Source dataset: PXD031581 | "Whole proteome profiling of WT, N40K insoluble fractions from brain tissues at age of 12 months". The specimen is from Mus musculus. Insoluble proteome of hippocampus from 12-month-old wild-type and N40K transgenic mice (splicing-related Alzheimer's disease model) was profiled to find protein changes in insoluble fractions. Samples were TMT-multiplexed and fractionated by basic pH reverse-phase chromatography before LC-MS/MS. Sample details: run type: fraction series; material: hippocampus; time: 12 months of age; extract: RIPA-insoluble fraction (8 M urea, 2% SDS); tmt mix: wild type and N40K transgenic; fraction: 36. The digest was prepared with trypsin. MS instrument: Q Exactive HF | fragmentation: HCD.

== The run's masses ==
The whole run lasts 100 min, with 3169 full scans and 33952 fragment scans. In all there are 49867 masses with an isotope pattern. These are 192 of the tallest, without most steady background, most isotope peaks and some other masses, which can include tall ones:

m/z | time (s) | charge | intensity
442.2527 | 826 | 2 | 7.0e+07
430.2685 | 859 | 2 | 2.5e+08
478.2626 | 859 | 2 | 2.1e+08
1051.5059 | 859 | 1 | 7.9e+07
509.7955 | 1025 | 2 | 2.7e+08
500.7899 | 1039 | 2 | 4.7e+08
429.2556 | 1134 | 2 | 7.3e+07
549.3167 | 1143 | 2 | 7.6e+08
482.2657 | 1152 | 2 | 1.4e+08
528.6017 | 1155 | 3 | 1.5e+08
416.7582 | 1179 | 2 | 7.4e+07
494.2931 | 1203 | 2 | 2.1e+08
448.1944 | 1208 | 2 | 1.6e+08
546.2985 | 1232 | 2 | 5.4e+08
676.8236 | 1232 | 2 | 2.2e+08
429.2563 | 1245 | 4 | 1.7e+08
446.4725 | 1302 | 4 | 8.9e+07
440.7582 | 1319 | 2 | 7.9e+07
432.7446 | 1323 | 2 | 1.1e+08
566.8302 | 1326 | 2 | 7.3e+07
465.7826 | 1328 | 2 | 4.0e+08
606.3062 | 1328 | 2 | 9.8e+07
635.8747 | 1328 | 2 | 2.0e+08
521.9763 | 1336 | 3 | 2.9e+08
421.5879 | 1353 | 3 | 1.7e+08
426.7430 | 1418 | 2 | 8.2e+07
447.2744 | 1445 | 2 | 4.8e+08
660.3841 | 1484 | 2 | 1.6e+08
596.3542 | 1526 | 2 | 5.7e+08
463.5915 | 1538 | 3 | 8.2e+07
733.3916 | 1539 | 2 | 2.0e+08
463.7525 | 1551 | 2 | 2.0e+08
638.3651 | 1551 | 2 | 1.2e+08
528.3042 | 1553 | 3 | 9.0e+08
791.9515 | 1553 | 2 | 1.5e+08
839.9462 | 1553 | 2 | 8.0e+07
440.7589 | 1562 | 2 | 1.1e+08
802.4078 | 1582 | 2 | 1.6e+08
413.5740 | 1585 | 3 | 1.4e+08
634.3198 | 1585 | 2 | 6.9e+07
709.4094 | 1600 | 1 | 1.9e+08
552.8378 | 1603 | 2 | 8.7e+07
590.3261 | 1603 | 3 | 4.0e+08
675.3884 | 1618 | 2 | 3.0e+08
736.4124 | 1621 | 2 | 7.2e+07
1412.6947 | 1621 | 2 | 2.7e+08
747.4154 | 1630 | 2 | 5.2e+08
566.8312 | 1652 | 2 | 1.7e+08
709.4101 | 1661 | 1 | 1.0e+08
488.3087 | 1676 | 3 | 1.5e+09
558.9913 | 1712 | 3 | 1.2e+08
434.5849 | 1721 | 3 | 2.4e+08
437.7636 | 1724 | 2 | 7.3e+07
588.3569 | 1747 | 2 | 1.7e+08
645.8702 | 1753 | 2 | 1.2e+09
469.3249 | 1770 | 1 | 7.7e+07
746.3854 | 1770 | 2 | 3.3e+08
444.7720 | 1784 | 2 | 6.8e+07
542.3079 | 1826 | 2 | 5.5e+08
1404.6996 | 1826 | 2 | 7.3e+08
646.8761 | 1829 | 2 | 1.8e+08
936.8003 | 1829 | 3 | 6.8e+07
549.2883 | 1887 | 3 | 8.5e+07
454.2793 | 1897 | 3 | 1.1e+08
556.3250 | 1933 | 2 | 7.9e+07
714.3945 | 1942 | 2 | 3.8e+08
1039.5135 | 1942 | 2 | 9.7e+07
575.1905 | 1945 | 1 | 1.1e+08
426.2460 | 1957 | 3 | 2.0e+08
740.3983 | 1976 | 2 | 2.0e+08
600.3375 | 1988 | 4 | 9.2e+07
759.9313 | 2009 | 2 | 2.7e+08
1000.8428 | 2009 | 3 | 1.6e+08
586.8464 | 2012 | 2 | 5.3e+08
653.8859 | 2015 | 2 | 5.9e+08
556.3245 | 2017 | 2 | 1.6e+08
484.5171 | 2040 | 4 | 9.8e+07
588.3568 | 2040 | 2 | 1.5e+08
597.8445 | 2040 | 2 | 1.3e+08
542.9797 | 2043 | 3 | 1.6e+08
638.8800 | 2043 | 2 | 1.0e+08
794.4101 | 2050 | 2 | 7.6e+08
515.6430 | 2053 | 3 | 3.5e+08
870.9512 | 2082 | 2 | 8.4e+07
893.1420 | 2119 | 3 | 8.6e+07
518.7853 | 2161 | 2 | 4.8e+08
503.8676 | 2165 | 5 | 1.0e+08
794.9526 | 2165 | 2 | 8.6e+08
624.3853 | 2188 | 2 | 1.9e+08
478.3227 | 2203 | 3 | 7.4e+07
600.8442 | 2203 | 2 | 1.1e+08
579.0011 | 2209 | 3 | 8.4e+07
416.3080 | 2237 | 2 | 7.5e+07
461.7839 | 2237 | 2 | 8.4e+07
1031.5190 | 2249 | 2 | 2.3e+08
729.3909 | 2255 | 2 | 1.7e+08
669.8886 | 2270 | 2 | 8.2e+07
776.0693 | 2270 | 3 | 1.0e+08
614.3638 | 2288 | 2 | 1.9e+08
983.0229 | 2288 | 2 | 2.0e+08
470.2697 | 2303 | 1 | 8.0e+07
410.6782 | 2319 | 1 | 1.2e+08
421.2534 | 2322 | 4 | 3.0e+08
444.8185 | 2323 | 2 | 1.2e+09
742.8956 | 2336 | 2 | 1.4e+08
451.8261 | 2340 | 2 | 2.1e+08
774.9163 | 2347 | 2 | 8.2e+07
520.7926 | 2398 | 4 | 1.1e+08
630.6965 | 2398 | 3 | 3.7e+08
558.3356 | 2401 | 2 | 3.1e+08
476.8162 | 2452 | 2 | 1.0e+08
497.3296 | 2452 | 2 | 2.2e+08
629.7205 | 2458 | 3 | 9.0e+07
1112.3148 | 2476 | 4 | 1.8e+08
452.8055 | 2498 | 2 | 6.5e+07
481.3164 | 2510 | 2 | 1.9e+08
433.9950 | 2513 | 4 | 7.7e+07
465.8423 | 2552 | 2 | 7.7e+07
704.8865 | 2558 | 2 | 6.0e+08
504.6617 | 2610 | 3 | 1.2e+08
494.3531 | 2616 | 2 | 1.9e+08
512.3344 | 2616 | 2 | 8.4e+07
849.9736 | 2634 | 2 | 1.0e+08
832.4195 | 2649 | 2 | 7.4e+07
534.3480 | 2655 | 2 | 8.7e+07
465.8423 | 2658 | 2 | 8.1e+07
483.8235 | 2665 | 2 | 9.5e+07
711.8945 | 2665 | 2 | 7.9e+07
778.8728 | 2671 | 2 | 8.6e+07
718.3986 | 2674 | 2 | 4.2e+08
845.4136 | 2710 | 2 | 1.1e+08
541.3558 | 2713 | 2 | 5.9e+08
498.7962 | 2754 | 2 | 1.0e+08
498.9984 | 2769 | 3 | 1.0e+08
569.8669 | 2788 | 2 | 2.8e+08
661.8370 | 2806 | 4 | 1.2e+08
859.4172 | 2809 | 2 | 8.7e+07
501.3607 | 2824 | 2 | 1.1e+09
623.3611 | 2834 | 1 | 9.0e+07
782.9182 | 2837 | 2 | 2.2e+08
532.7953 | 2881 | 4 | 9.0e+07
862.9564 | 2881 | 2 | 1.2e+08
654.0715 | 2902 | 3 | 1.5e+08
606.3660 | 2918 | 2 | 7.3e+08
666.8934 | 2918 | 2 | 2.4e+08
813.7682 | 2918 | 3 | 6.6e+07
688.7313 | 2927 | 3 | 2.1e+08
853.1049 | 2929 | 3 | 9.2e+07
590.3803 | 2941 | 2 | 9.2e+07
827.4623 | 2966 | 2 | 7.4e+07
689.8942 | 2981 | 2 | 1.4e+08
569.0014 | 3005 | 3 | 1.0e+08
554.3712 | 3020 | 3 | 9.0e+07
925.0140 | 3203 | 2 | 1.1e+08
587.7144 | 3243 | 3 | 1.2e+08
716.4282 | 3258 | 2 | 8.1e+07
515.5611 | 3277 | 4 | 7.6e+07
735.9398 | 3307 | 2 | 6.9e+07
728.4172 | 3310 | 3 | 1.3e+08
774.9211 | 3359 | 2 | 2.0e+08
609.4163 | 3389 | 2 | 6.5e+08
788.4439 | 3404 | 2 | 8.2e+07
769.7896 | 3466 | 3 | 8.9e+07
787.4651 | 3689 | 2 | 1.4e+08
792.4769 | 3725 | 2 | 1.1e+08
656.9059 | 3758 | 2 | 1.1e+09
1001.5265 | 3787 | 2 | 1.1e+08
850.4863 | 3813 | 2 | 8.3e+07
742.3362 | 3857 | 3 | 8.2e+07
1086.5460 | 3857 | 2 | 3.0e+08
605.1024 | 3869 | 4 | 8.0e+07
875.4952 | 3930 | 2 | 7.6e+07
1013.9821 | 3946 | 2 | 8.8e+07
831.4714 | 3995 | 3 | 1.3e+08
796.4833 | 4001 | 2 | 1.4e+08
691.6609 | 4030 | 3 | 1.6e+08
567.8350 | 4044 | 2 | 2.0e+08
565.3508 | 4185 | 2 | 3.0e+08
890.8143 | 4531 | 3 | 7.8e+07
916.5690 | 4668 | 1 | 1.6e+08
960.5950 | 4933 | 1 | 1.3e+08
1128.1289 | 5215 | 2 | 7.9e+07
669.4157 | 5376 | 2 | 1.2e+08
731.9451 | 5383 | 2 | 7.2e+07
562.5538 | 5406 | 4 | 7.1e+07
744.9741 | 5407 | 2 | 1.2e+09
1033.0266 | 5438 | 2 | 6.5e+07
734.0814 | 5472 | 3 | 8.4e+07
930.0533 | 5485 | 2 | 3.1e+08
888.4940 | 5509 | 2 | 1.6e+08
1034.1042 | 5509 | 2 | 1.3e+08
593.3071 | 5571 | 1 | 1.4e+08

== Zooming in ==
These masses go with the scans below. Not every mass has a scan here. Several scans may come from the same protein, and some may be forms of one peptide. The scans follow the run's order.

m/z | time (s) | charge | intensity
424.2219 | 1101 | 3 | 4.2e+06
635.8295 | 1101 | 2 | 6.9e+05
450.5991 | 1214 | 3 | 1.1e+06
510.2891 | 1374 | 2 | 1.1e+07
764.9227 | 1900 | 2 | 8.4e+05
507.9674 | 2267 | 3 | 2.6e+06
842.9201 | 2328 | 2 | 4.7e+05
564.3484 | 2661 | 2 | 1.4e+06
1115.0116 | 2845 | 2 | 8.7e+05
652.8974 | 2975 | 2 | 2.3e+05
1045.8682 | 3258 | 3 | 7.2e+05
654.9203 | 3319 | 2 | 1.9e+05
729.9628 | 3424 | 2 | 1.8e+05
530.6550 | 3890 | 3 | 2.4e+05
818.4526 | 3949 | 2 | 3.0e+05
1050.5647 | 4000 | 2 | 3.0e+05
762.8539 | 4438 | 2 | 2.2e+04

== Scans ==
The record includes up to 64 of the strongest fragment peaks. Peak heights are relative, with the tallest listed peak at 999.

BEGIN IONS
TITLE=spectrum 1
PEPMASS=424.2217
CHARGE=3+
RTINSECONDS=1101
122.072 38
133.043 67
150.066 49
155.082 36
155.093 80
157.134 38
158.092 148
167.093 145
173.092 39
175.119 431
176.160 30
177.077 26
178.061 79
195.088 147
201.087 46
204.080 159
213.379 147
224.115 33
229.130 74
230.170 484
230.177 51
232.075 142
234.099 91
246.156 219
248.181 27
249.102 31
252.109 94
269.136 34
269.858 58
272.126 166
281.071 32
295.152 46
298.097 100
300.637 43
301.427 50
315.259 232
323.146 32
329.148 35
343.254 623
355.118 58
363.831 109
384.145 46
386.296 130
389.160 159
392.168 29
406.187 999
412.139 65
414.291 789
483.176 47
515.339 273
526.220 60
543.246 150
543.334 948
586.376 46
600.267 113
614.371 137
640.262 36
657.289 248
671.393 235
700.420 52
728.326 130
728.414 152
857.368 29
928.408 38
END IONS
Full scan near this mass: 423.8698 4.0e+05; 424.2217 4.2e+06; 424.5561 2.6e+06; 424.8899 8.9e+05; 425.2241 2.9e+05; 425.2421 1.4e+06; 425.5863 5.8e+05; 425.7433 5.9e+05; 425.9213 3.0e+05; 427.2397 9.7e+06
Possible peptides: {"[+229.1629]-LAEAGGHC[+57.0215]AR": "secure, 99%"}
From: YjeF N-terminal domain-containing protein 3 (Yjefn3, F6W8I0)
Peak assignments: 175.119 -> y1 | 246.156 -> y2 | 406.187 -> y3 | 543.246 -> y4 | 272.126 -> y4++ | 600.267 -> y5 | 300.637 -> y5++ | 657.289 -> y6 | 329.148 -> y6++ | 728.326 -> y7 | 857.368 -> y8 | 928.408 -> y9 | 343.254 -> b1 | 414.291 -> b2 | 543.334 -> b3 | 614.371 -> b4 | 671.393 -> b5 | 728.414 -> b6 | 158.092 -> y1-NH3 | 229.130 -> y2-NH3 | 389.160 -> y3-NH3 | 526.220 -> y4-NH3 | 640.262 -> y6-NH3 | 315.259 -> a1 | 386.296 -> a2 | 515.339 -> a3 | 586.376 -> a4 | 700.420 -> a6 | 167.093 -> internal GH-CO | 173.092 -> internal AE-CO | 195.088 -> internal GH | 201.087 -> internal AE | 204.080 -> internal C[+57.0215]A-CO | 232.075 -> internal C[+57.0215]A | 252.109 -> internal GGH | 298.097 -> internal HC[+57.0215] | 323.146 -> internal AGGH | 355.118 -> internal GHC[+57.0215] | 412.139 -> internal GGHC[+57.0215] | 133.043 -> imm(C(cam)) | 230.170 -> tag ion

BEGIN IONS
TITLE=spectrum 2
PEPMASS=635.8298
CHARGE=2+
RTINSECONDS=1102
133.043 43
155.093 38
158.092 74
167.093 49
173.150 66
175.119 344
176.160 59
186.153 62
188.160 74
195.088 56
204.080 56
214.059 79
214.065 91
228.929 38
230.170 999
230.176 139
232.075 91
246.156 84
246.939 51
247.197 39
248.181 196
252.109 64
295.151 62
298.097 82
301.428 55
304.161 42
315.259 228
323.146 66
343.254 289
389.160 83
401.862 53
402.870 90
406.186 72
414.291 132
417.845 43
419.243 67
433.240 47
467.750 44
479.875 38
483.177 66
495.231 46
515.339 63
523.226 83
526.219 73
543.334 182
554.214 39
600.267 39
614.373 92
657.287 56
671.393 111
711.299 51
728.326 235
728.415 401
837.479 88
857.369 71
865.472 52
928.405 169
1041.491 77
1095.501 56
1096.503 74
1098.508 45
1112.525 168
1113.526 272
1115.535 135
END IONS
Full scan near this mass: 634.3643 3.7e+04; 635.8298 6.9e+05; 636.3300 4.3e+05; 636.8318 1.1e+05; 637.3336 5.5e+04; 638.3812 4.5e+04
The same neutral mass as scan 1, in a different charge state and at about the same time. Recurring here: scan 1's y1, y2, y3, y5, y6, y7, y8 and y9.
Possible peptides: {"[+229.1629]-LAEAGGHC[+57.0215]AR": "secure, 99%"}
From: YjeF N-terminal domain-containing protein 3 (Yjefn3, F6W8I0)
Peak assignments: 175.119 -> y1 | 246.156 -> y2 | 406.186 -> y3 | 600.267 -> y5 | 657.287 -> y6 | 728.326 -> y7 | 857.369 -> y8 | 928.405 -> y9 | 343.254 -> b1 | 414.291 -> b2 | 543.334 -> b3 | 614.373 -> b4 | 671.393 -> b5 | 728.415 -> b6 | 865.472 -> b7 | 433.240 -> b7++ | 158.092 -> y1-NH3 | 389.160 -> y3-NH3 | 526.219 -> y4-NH3 | 711.299 -> y7-NH3 | 315.259 -> a1 | 515.339 -> a3 | 837.479 -> a7 | 167.093 -> internal GH-CO | 195.088 -> internal GH | 204.080 -> internal C[+57.0215]A-CO | 232.075 -> internal C[+57.0215]A | 252.109 -> internal GGH | 298.097 -> internal HC[+57.0215] | 323.146 -> internal AGGH | 133.043 -> imm(C(cam)) | 230.170 -> tag ion

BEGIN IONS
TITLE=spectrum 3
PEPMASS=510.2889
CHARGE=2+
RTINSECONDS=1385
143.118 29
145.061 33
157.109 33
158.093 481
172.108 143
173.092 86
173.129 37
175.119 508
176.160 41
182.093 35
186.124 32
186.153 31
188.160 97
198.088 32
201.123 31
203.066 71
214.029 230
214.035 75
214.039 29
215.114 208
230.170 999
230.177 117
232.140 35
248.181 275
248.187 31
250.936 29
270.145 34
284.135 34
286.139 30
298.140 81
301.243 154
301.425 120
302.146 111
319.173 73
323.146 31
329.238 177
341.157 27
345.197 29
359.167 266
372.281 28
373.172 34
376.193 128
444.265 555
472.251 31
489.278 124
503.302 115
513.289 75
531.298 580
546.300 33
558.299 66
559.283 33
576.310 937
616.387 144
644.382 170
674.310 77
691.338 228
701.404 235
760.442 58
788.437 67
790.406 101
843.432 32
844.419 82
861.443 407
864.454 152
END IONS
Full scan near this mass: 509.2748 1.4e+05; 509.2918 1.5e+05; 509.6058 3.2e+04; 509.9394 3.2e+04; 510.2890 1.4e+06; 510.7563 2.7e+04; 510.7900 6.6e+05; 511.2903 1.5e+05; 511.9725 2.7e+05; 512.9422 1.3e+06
Possible peptides: {"[+229.1629]-VDSIGSGR": "secure, 99%"}
From: Arf-GAP with GTPase, ANK repeat and PH domain-containing protein 3 (Agap3, Q8VHH5)
Peak assignments: 175.119 -> y1 | 232.140 -> y2 | 319.173 -> y3 | 376.193 -> y4 | 489.278 -> y5 | 576.310 -> y6 | 691.338 -> y7 | 329.238 -> b1 | 444.265 -> b2 | 531.298 -> b3 | 644.382 -> b4 | 701.404 -> b5 | 788.437 -> b6 | 157.109 -> y1-H2O | 158.093 -> y1-NH3 | 215.114 -> y2-NH3 | 302.146 -> y3-NH3 | 359.167 -> y4-NH3 | 472.251 -> y5-NH3 | 558.299 -> y6-H2O | 559.283 -> y6-NH3 | 674.310 -> y7-NH3 | 513.289 -> b3-H2O | 301.243 -> a1 | 503.302 -> a3 | 616.387 -> a4 | 760.442 -> a6 | 145.061 -> internal GS | 173.129 -> internal SI-CO | 201.123 -> internal SI | 203.066 -> internal DS | 373.172 -> internal DSIG | 230.170 -> tag ion

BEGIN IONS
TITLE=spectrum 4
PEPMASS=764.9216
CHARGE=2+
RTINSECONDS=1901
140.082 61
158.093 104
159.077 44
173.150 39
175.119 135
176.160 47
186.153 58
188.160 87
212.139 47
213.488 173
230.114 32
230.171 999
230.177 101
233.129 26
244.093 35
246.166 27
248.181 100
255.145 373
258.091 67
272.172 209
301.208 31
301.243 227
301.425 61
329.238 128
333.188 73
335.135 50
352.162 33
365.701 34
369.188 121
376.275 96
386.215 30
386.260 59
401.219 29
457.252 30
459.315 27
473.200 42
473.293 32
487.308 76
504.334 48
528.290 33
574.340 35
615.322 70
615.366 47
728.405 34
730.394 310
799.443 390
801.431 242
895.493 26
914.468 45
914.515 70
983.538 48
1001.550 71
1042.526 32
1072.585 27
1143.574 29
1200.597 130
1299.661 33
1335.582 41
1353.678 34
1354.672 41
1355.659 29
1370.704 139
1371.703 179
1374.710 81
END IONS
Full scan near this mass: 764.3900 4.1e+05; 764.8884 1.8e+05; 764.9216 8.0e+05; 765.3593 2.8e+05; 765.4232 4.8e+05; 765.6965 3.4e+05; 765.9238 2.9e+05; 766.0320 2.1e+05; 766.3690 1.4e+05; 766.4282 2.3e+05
Possible peptides: {"[+229.1629]-VGTQDAISAANPR": "secure, 99%"}
From: Arf-GAP with GTPase, ANK repeat and PH domain-containing protein 3 (Agap3, Q8VHH5)
Peak assignments: 175.119 -> y1 | 272.172 -> y2 | 386.215 -> y3 | 457.252 -> y4 | 528.290 -> y5 | 615.322 -> y6 | 728.405 -> y7 | 799.443 -> y8 | 914.468 -> y9 | 1042.526 -> y10 | 1143.574 -> y11 | 1200.597 -> y12 | 329.238 -> b1 | 386.260 -> b2 | 487.308 -> b3 | 615.366 -> b4 | 730.394 -> b5 | 801.431 -> b6 | 914.515 -> b7 | 1001.550 -> b8 | 1072.585 -> b9 | 158.093 -> y1-NH3 | 255.145 -> y2-NH3 | 369.188 -> y3-NH3 | 983.538 -> b8-H2O | 301.243 -> a1 | 459.315 -> a3 | 159.077 -> internal GT | 230.114 -> internal TQ | 244.093 -> internal QD | 230.171 -> tag ion

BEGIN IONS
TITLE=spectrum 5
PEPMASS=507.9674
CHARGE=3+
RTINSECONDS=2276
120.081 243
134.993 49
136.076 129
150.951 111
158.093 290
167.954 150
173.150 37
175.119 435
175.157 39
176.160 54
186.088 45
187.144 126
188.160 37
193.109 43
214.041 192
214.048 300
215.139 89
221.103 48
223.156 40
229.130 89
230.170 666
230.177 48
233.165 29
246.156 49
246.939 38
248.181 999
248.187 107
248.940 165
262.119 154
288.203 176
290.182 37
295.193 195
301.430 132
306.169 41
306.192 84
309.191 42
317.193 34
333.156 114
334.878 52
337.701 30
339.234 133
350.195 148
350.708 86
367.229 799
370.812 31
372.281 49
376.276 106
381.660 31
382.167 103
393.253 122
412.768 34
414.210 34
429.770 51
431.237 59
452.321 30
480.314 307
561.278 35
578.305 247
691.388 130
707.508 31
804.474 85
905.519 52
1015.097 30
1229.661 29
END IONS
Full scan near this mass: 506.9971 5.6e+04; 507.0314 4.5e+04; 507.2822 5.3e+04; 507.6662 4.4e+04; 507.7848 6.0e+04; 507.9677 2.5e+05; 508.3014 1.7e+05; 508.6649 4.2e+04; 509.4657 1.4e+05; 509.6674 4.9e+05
Possible peptides: {"[+229.1629]-HLHTLIFNAAR": "secure, 99%"}
From: 5'-nucleotidase domain-containing protein 3 (Nt5dc3, Q3UHB1)
Peak assignments: 175.119 -> y1 | 246.156 -> y2 | 317.193 -> y3 | 431.237 -> y4 | 578.305 -> y5 | 691.388 -> y6 | 804.474 -> y7 | 905.519 -> y8 | 367.229 -> b1 | 480.314 -> b2 | 309.191 -> b3++ | 158.093 -> y1-NH3 | 229.130 -> y2-NH3 | 414.210 -> y4-NH3 | 561.278 -> y5-NH3 | 350.708 -> b4-H2O++ | 339.234 -> a1 | 452.321 -> a2 | 333.156 -> internal FNA | 120.081 -> imm(F) | 230.170 -> tag ion

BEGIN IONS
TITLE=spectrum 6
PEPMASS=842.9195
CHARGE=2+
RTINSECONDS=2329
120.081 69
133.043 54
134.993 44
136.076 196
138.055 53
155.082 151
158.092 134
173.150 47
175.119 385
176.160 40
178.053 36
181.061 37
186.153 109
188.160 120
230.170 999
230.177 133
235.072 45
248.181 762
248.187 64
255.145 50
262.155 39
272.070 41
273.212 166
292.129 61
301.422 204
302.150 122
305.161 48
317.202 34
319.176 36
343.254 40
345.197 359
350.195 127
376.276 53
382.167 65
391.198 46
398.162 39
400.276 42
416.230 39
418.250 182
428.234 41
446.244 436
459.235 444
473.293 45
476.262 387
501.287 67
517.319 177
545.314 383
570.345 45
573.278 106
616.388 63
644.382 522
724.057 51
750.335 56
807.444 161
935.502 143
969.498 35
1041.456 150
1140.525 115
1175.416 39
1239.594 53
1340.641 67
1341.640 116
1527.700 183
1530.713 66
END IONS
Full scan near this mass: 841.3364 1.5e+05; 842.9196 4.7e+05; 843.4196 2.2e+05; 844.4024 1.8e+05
Possible peptides: {"[+229.1629]-DTVVYQC[+57.0215]NPGFR": "secure, 99%"}
From: CUB and sushi domain-containing protein 1 (Csmd1, Q923L3) (or a close relative)
Peak assignments: 175.119 -> y1 | 476.262 -> y4 | 750.335 -> y6 | 1041.456 -> y8 | 1140.525 -> y9 | 1239.594 -> y10 | 1340.641 -> y11 | 345.197 -> b1 | 446.244 -> b2 | 545.314 -> b3 | 644.382 -> b4 | 807.444 -> b5 | 935.502 -> b6 | 158.092 -> y1-NH3 | 305.161 -> y2-NH3 | 459.235 -> y4-NH3 | 573.278 -> y5-NH3 | 428.234 -> b2-H2O | 317.202 -> a1 | 418.250 -> a2 | 517.319 -> a3 | 616.388 -> a4 | 155.082 -> internal PG | 292.129 -> internal YQ | 302.150 -> internal PGF | 391.198 -> internal VYQ | 120.081 -> imm(F) | 133.043 -> imm(C(cam)) | 136.076 -> imm(Y) | 230.170 -> tag ion

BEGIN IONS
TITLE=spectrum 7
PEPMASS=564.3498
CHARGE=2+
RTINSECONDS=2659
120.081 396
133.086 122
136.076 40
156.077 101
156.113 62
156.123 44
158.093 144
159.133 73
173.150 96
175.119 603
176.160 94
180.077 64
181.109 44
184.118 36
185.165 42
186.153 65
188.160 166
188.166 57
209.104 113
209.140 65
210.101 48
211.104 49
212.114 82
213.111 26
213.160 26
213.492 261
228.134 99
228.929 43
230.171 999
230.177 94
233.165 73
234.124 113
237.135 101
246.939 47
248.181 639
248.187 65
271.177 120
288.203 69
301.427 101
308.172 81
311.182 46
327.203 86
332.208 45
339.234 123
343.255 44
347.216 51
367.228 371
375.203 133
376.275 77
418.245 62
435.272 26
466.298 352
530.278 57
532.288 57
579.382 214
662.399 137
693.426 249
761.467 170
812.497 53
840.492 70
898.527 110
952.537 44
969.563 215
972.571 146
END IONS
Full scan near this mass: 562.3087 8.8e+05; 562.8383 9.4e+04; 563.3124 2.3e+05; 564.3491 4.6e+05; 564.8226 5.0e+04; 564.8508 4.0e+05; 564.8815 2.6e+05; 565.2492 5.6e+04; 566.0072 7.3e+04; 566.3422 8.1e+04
Possible peptides: {"[+229.1629]-HVLNFLR": "secure, 99%"}
From: BTB/POZ domain-containing protein KCTD4 (Kctd4, Q9D7X1)
Peak assignments: 175.119 -> y1 | 288.203 -> y2 | 435.272 -> y3 | 662.399 -> y5 | 761.467 -> y6 | 367.228 -> b1 | 466.298 -> b2 | 579.382 -> b3 | 693.426 -> b4 | 347.216 -> b4++ | 840.492 -> b5 | 158.093 -> y1-NH3 | 271.177 -> y2-NH3 | 418.245 -> y3-NH3 | 532.288 -> y4-NH3 | 339.234 -> a1 | 812.497 -> a5 | 327.203 -> internal VLN | 375.203 -> internal LNF | 120.081 -> imm(F) | 230.171 -> tag ion

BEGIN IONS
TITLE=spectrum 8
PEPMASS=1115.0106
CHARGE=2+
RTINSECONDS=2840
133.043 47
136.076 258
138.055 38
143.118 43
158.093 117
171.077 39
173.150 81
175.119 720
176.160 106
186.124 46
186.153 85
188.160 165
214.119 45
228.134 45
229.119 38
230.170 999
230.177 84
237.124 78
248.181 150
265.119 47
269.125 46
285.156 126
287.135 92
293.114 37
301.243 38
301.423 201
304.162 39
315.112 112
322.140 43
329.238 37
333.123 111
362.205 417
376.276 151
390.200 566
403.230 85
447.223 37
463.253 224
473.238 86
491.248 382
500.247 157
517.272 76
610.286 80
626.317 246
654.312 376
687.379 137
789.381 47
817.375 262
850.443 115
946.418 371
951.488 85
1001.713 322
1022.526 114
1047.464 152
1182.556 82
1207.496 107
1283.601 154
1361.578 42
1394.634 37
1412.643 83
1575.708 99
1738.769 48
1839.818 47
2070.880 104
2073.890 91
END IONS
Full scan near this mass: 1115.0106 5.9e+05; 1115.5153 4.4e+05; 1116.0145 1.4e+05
Possible peptides: {"[+229.1629]-C[+57.0215]TYYETC[+57.0215]ATYGLNVER": "secure, 99%"}
From: Arf-GAP with GTPase, ANK repeat and PH domain-containing protein 3 (Agap3, Q8VHH5) (or a close relative)
Peak assignments: 175.119 -> y1 | 304.162 -> y2 | 403.230 -> y3 | 517.272 -> y4 | 687.379 -> y6 | 850.443 -> y7 | 951.488 -> y8 | 1022.526 -> y9 | 1182.556 -> y10 | 1283.601 -> y11 | 1412.643 -> y12 | 1575.708 -> y13 | 1738.769 -> y14 | 1839.818 -> y15 | 390.200 -> b1 | 491.248 -> b2 | 654.312 -> b3 | 817.375 -> b4 | 946.418 -> b5 | 1047.464 -> b6 | 1207.496 -> b7 | 158.093 -> y1-NH3 | 287.135 -> y2-NH3 | 500.247 -> y4-NH3 | 1394.634 -> y12-H2O | 473.238 -> b2-H2O | 1361.578 -> b9-H2O | 362.205 -> a1 | 463.253 -> a2 | 626.317 -> a3 | 789.381 -> a4 | 186.124 -> internal NV-CO | 214.119 -> internal NV | 228.134 -> internal LN | 229.119 -> internal VE | 237.124 -> internal TY-CO | 265.119 -> internal TY | 285.156 -> internal GLN | 293.114 -> internal YE | 315.112 -> internal TC[+57.0215]A-H2O | 322.140 -> internal TYG | 333.123 -> internal TC[+57.0215]A | 133.043 -> imm(C(cam)) | 136.076 -> imm(Y) | 230.170 -> tag ion

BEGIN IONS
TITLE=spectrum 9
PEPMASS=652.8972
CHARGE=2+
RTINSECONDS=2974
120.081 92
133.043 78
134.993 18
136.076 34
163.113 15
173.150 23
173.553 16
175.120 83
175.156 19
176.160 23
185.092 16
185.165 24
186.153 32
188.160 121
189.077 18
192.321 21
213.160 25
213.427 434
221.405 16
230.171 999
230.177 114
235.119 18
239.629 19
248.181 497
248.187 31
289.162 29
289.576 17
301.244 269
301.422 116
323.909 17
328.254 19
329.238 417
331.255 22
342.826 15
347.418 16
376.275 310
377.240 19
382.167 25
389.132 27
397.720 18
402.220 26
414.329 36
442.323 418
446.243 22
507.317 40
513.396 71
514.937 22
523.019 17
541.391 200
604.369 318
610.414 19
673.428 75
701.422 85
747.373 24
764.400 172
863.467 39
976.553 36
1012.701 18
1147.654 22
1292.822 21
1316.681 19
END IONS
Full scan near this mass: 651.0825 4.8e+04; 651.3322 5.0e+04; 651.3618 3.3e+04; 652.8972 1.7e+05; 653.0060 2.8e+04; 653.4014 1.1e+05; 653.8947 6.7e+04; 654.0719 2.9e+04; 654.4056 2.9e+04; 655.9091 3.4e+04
Possible peptides: {"[+229.1629]-VLVC[+57.0215]PMK[+229.1629]": "secure, 99%"}
From: Retinoblastoma-binding protein 5 (Rbbp5, Q8BX09)
Peak assignments: 376.275 -> y1 | 507.317 -> y2 | 604.369 -> y3 | 764.400 -> y4 | 863.467 -> y5 | 976.553 -> y6 | 329.238 -> b1 | 442.323 -> b2 | 541.391 -> b3 | 701.422 -> b4 | 747.373 -> y4-NH3 | 301.244 -> a1 | 414.329 -> a2 | 513.396 -> a3 | 673.428 -> a4 | 185.165 -> internal LV-CO | 213.160 -> internal LV | 389.132 -> internal C[+57.0215]PM | 133.043 -> imm(C(cam)) | 230.171 -> tag ion

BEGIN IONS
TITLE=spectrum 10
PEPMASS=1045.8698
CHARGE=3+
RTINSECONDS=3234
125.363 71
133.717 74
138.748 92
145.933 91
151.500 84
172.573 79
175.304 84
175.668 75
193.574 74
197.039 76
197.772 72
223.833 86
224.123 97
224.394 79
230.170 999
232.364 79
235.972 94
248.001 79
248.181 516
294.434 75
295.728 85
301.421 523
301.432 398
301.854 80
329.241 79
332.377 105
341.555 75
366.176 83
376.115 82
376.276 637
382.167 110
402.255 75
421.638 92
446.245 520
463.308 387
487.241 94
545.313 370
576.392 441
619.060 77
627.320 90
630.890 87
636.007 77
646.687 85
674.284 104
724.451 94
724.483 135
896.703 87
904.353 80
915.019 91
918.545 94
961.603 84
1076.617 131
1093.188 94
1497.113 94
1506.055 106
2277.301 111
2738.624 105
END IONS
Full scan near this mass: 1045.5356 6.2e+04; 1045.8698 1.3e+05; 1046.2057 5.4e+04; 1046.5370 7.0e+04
Possible peptides: none found

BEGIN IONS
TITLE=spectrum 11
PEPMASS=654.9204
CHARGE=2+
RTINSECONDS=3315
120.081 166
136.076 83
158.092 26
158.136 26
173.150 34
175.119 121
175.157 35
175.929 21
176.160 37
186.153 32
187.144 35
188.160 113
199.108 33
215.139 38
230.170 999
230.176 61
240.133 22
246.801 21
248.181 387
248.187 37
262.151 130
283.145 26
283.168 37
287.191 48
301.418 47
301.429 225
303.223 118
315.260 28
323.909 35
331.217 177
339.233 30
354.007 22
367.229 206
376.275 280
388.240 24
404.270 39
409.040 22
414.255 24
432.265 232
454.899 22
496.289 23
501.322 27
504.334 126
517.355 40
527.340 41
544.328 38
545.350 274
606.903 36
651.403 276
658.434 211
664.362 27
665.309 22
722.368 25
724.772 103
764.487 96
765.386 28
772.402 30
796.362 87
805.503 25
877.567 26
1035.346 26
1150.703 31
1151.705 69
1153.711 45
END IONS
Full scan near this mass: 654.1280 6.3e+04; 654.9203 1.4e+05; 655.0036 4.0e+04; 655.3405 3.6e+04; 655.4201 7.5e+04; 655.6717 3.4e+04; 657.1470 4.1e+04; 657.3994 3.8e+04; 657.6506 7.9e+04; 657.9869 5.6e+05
Possible peptides: {"[+229.1629]-TTLIFQK[+229.1629]": "secure, 99%"}
From: Proto-oncogene c-Rel (Rel, P15307)
Peak assignments: 376.275 -> y1 | 504.334 -> y2 | 651.403 -> y3 | 764.487 -> y4 | 877.567 -> y5 | 331.217 -> b1 | 432.265 -> b2 | 545.350 -> b3 | 658.434 -> b4 | 805.503 -> b5 | 414.255 -> b2-H2O | 527.340 -> b3-H2O | 303.223 -> a1 | 404.270 -> a2 | 517.355 -> a3 | 120.081 -> imm(F) | 230.170 -> tag ion

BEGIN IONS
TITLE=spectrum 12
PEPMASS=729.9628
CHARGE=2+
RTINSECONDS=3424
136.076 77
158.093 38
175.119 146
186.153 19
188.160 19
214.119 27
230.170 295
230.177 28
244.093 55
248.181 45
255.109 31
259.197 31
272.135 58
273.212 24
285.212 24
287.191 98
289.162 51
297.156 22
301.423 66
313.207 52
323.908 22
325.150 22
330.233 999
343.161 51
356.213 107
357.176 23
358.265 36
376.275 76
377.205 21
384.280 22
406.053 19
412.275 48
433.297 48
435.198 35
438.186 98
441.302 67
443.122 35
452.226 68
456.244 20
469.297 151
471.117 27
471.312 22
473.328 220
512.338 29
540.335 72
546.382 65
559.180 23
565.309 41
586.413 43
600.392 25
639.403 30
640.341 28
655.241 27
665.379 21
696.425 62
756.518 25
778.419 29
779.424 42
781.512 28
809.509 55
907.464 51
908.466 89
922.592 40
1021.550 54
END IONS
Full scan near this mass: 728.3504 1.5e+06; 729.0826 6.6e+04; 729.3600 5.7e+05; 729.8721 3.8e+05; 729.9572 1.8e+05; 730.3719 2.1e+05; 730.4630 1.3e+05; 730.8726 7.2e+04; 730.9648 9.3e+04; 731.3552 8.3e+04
Possible peptides: {"[+229.1629]-M[+15.9949]VQVGLLPK[+229.1629]": "favoured, 80%", "[+229.1629]-PPK[+229.1629]LIYNR": "outside chance, 15%"}
From: Kinesin-associated protein 3 (Kifap3, P70188), if the peptide is right
Peak assignments (best match): 376.275 -> y1 | 473.328 -> y2 | 586.413 -> y3 | 756.518 -> y5 | 377.205 -> b1 | 358.265 -> y1-H2O | 412.275 -> b2-CH4SO | 540.335 -> b3-CH4SO | 639.403 -> b4-CH4SO | 696.425 -> b5-CH4SO | 809.509 -> b6-CH4SO | 922.592 -> b7-CH4SO | 230.170 -> tag ion

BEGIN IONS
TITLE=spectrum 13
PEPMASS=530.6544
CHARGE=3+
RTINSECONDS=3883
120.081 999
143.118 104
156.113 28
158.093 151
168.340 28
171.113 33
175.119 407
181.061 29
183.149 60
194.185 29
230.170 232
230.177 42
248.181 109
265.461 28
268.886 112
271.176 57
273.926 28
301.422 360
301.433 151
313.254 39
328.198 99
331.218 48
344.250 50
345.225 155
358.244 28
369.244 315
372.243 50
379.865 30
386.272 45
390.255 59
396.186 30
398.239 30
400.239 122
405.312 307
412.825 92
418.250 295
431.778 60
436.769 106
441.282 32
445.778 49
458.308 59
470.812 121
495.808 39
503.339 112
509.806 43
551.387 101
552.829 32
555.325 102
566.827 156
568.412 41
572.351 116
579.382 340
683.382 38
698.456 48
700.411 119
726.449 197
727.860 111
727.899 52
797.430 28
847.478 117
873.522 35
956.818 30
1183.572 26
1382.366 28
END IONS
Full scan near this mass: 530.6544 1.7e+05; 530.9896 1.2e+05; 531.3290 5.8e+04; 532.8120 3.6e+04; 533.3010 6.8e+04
Possible peptides: {"[+229.1629]-RPLFFQNLGIR": "secure, 99%"}
From: Proto-oncogene c-Rel (Rel, P15307)
Peak assignments: 175.119 -> y1 | 345.225 -> y3 | 458.308 -> y4 | 572.351 -> y5 | 700.411 -> y6 | 847.478 -> y7 | 386.272 -> b1 | 372.243 -> b4++ | 445.778 -> b5++ | 509.806 -> b6++ | 566.827 -> b7++ | 158.093 -> y1-NH3 | 271.176 -> y2-NH3 | 328.198 -> y3-NH3 | 441.282 -> y4-NH3 | 555.325 -> y5-NH3 | 683.382 -> y6-NH3 | 579.382 -> b3-NH3 | 726.449 -> b4-NH3 | 873.522 -> b5-NH3 | 436.769 -> b5-H2O++ | 568.412 -> a3 | 143.118 -> internal LG-CO | 171.113 -> internal LG | 398.239 -> internal NLGI | 120.081 -> imm(F) | 230.170 -> tag ion

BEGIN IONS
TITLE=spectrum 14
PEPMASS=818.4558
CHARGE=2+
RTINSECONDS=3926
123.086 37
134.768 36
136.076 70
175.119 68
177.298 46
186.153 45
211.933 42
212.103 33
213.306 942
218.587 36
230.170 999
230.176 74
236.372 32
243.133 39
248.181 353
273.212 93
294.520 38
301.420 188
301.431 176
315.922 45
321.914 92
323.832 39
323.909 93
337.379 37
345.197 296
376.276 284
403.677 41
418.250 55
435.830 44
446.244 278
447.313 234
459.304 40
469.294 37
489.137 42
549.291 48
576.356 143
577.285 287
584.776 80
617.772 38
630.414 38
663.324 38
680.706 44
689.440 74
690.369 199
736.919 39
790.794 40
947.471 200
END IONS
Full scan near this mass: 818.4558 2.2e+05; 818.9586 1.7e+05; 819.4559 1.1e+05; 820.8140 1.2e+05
Possible peptides: {"[+229.1629]-DTMLQELEAK[+229.1629]": "secure, 99%"}
From: GRIP and coiled-coil domain-containing protein 2 (Gcc2, Q8CHG3)
Peak assignments: 376.276 -> y1 | 447.313 -> y2 | 576.356 -> y3 | 689.440 -> y4 | 345.197 -> b1 | 446.244 -> b2 | 577.285 -> b3 | 690.369 -> b4 | 947.471 -> b6 | 418.250 -> a2 | 549.291 -> a3 | 230.170 -> tag ion

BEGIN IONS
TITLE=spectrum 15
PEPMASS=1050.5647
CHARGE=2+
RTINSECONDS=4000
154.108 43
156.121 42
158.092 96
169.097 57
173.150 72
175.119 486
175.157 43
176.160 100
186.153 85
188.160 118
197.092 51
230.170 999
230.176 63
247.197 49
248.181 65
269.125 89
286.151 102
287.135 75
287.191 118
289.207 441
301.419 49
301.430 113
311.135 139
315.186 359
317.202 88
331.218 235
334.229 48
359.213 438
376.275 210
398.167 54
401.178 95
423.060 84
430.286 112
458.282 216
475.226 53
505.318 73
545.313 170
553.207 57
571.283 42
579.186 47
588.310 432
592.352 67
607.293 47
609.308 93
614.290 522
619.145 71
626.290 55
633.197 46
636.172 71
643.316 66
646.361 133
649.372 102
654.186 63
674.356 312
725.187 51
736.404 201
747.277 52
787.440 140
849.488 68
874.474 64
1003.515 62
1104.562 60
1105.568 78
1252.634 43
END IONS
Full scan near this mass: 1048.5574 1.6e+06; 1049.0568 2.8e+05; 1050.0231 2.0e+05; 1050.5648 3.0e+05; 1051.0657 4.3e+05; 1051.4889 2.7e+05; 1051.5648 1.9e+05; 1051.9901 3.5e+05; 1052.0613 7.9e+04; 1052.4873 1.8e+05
Possible peptides: {"[+229.1629]-EVSELSETFISGSEK[+229.1629]": "secure, 99%"}
From: GRIP and coiled-coil domain-containing protein 2 (Gcc2, Q8CHG3)
Peak assignments: 376.275 -> y1 | 505.318 -> y2 | 592.352 -> y3 | 649.372 -> y4 | 736.404 -> y5 | 849.488 -> y6 | 359.213 -> b1 | 458.282 -> b2 | 545.313 -> b3 | 674.356 -> b4 | 787.440 -> b5 | 874.474 -> b6 | 1003.515 -> b7 | 1104.562 -> b8 | 331.218 -> a1 | 430.286 -> a2 | 646.361 -> a4 | 230.170 -> tag ion | 1105.568 -> b8 isotope

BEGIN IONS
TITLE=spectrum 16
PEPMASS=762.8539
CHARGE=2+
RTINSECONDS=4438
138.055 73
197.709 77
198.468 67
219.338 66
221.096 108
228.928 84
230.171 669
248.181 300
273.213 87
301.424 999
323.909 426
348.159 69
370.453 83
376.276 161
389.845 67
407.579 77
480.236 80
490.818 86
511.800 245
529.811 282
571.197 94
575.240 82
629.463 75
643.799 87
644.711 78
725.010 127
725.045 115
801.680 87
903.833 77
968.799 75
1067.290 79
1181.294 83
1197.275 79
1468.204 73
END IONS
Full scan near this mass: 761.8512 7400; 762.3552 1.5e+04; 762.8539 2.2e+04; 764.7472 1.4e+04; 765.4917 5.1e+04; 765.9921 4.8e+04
Possible peptides: unknown

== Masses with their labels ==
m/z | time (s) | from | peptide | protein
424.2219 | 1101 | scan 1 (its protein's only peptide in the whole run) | [+229.1629]-LAEAGGHC[+57.0215]AR | Yjefn3 (rests on one peptide)
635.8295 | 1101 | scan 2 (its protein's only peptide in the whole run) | [+229.1629]-LAEAGGHC[+57.0215]AR | Yjefn3 (rests on one peptide)
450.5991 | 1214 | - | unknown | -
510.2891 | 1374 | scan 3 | [+229.1629]-VDSIGSGR | Agap3
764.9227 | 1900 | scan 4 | [+229.1629]-VGTQDAISAANPR | Agap3
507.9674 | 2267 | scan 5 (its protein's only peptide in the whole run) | [+229.1629]-HLHTLIFNAAR | Nt5dc3 (rests on one peptide)
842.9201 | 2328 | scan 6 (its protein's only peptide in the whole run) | [+229.1629]-DTVVYQC[+57.0215]NPGFR | Csmd1 (or a close relative) (rests on one peptide)
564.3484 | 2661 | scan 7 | [+229.1629]-HVLNFLR | Kctd4
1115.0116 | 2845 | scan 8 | [+229.1629]-C[+57.0215]TYYETC[+57.0215]ATYGLNVER | Agap3 (or a close relative)
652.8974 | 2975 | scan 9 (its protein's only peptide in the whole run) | [+229.1629]-VLVC[+57.0215]PMK[+229.1629] | Rbbp5 (rests on one peptide)
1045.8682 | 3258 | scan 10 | unknown | -
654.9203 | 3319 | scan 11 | [+229.1629]-TTLIFQK[+229.1629] | Rel
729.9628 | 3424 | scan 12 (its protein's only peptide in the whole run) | [+229.1629]-M[+15.9949]VQVGLLPK[+229.1629] (uncertain) | Kifap3, if the peptide is right (rests on one peptide)
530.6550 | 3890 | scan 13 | [+229.1629]-RPLFFQNLGIR | Rel
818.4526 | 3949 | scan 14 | [+229.1629]-DTMLQELEAK[+229.1629] | Gcc2
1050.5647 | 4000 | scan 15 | [+229.1629]-EVSELSETFISGSEK[+229.1629] | Gcc2
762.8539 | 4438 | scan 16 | unknown | -

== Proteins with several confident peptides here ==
- Scans 3, 4 and 8: 3 peptides of Arf-GAP with GTPase, ANK repeat and PH domain-containing protein 3 (Agap3, Q8VHH5). These scans cover residues 231-243, 260-275 and 393-400 of its 910 residues. 1 of the peptides could also come from a close relative.
- Scans 11 and 13: 2 peptides of Proto-oncogene c-Rel (Rel, P15307). These scans cover residues 98-108 and 296-302 of its 587 residues.
- Scans 14 and 15: 2 peptides of GRIP and coiled-coil domain-containing protein 2 (Gcc2, Q8CHG3). These scans cover residues 431-445 and 574-583 of its 1680 residues.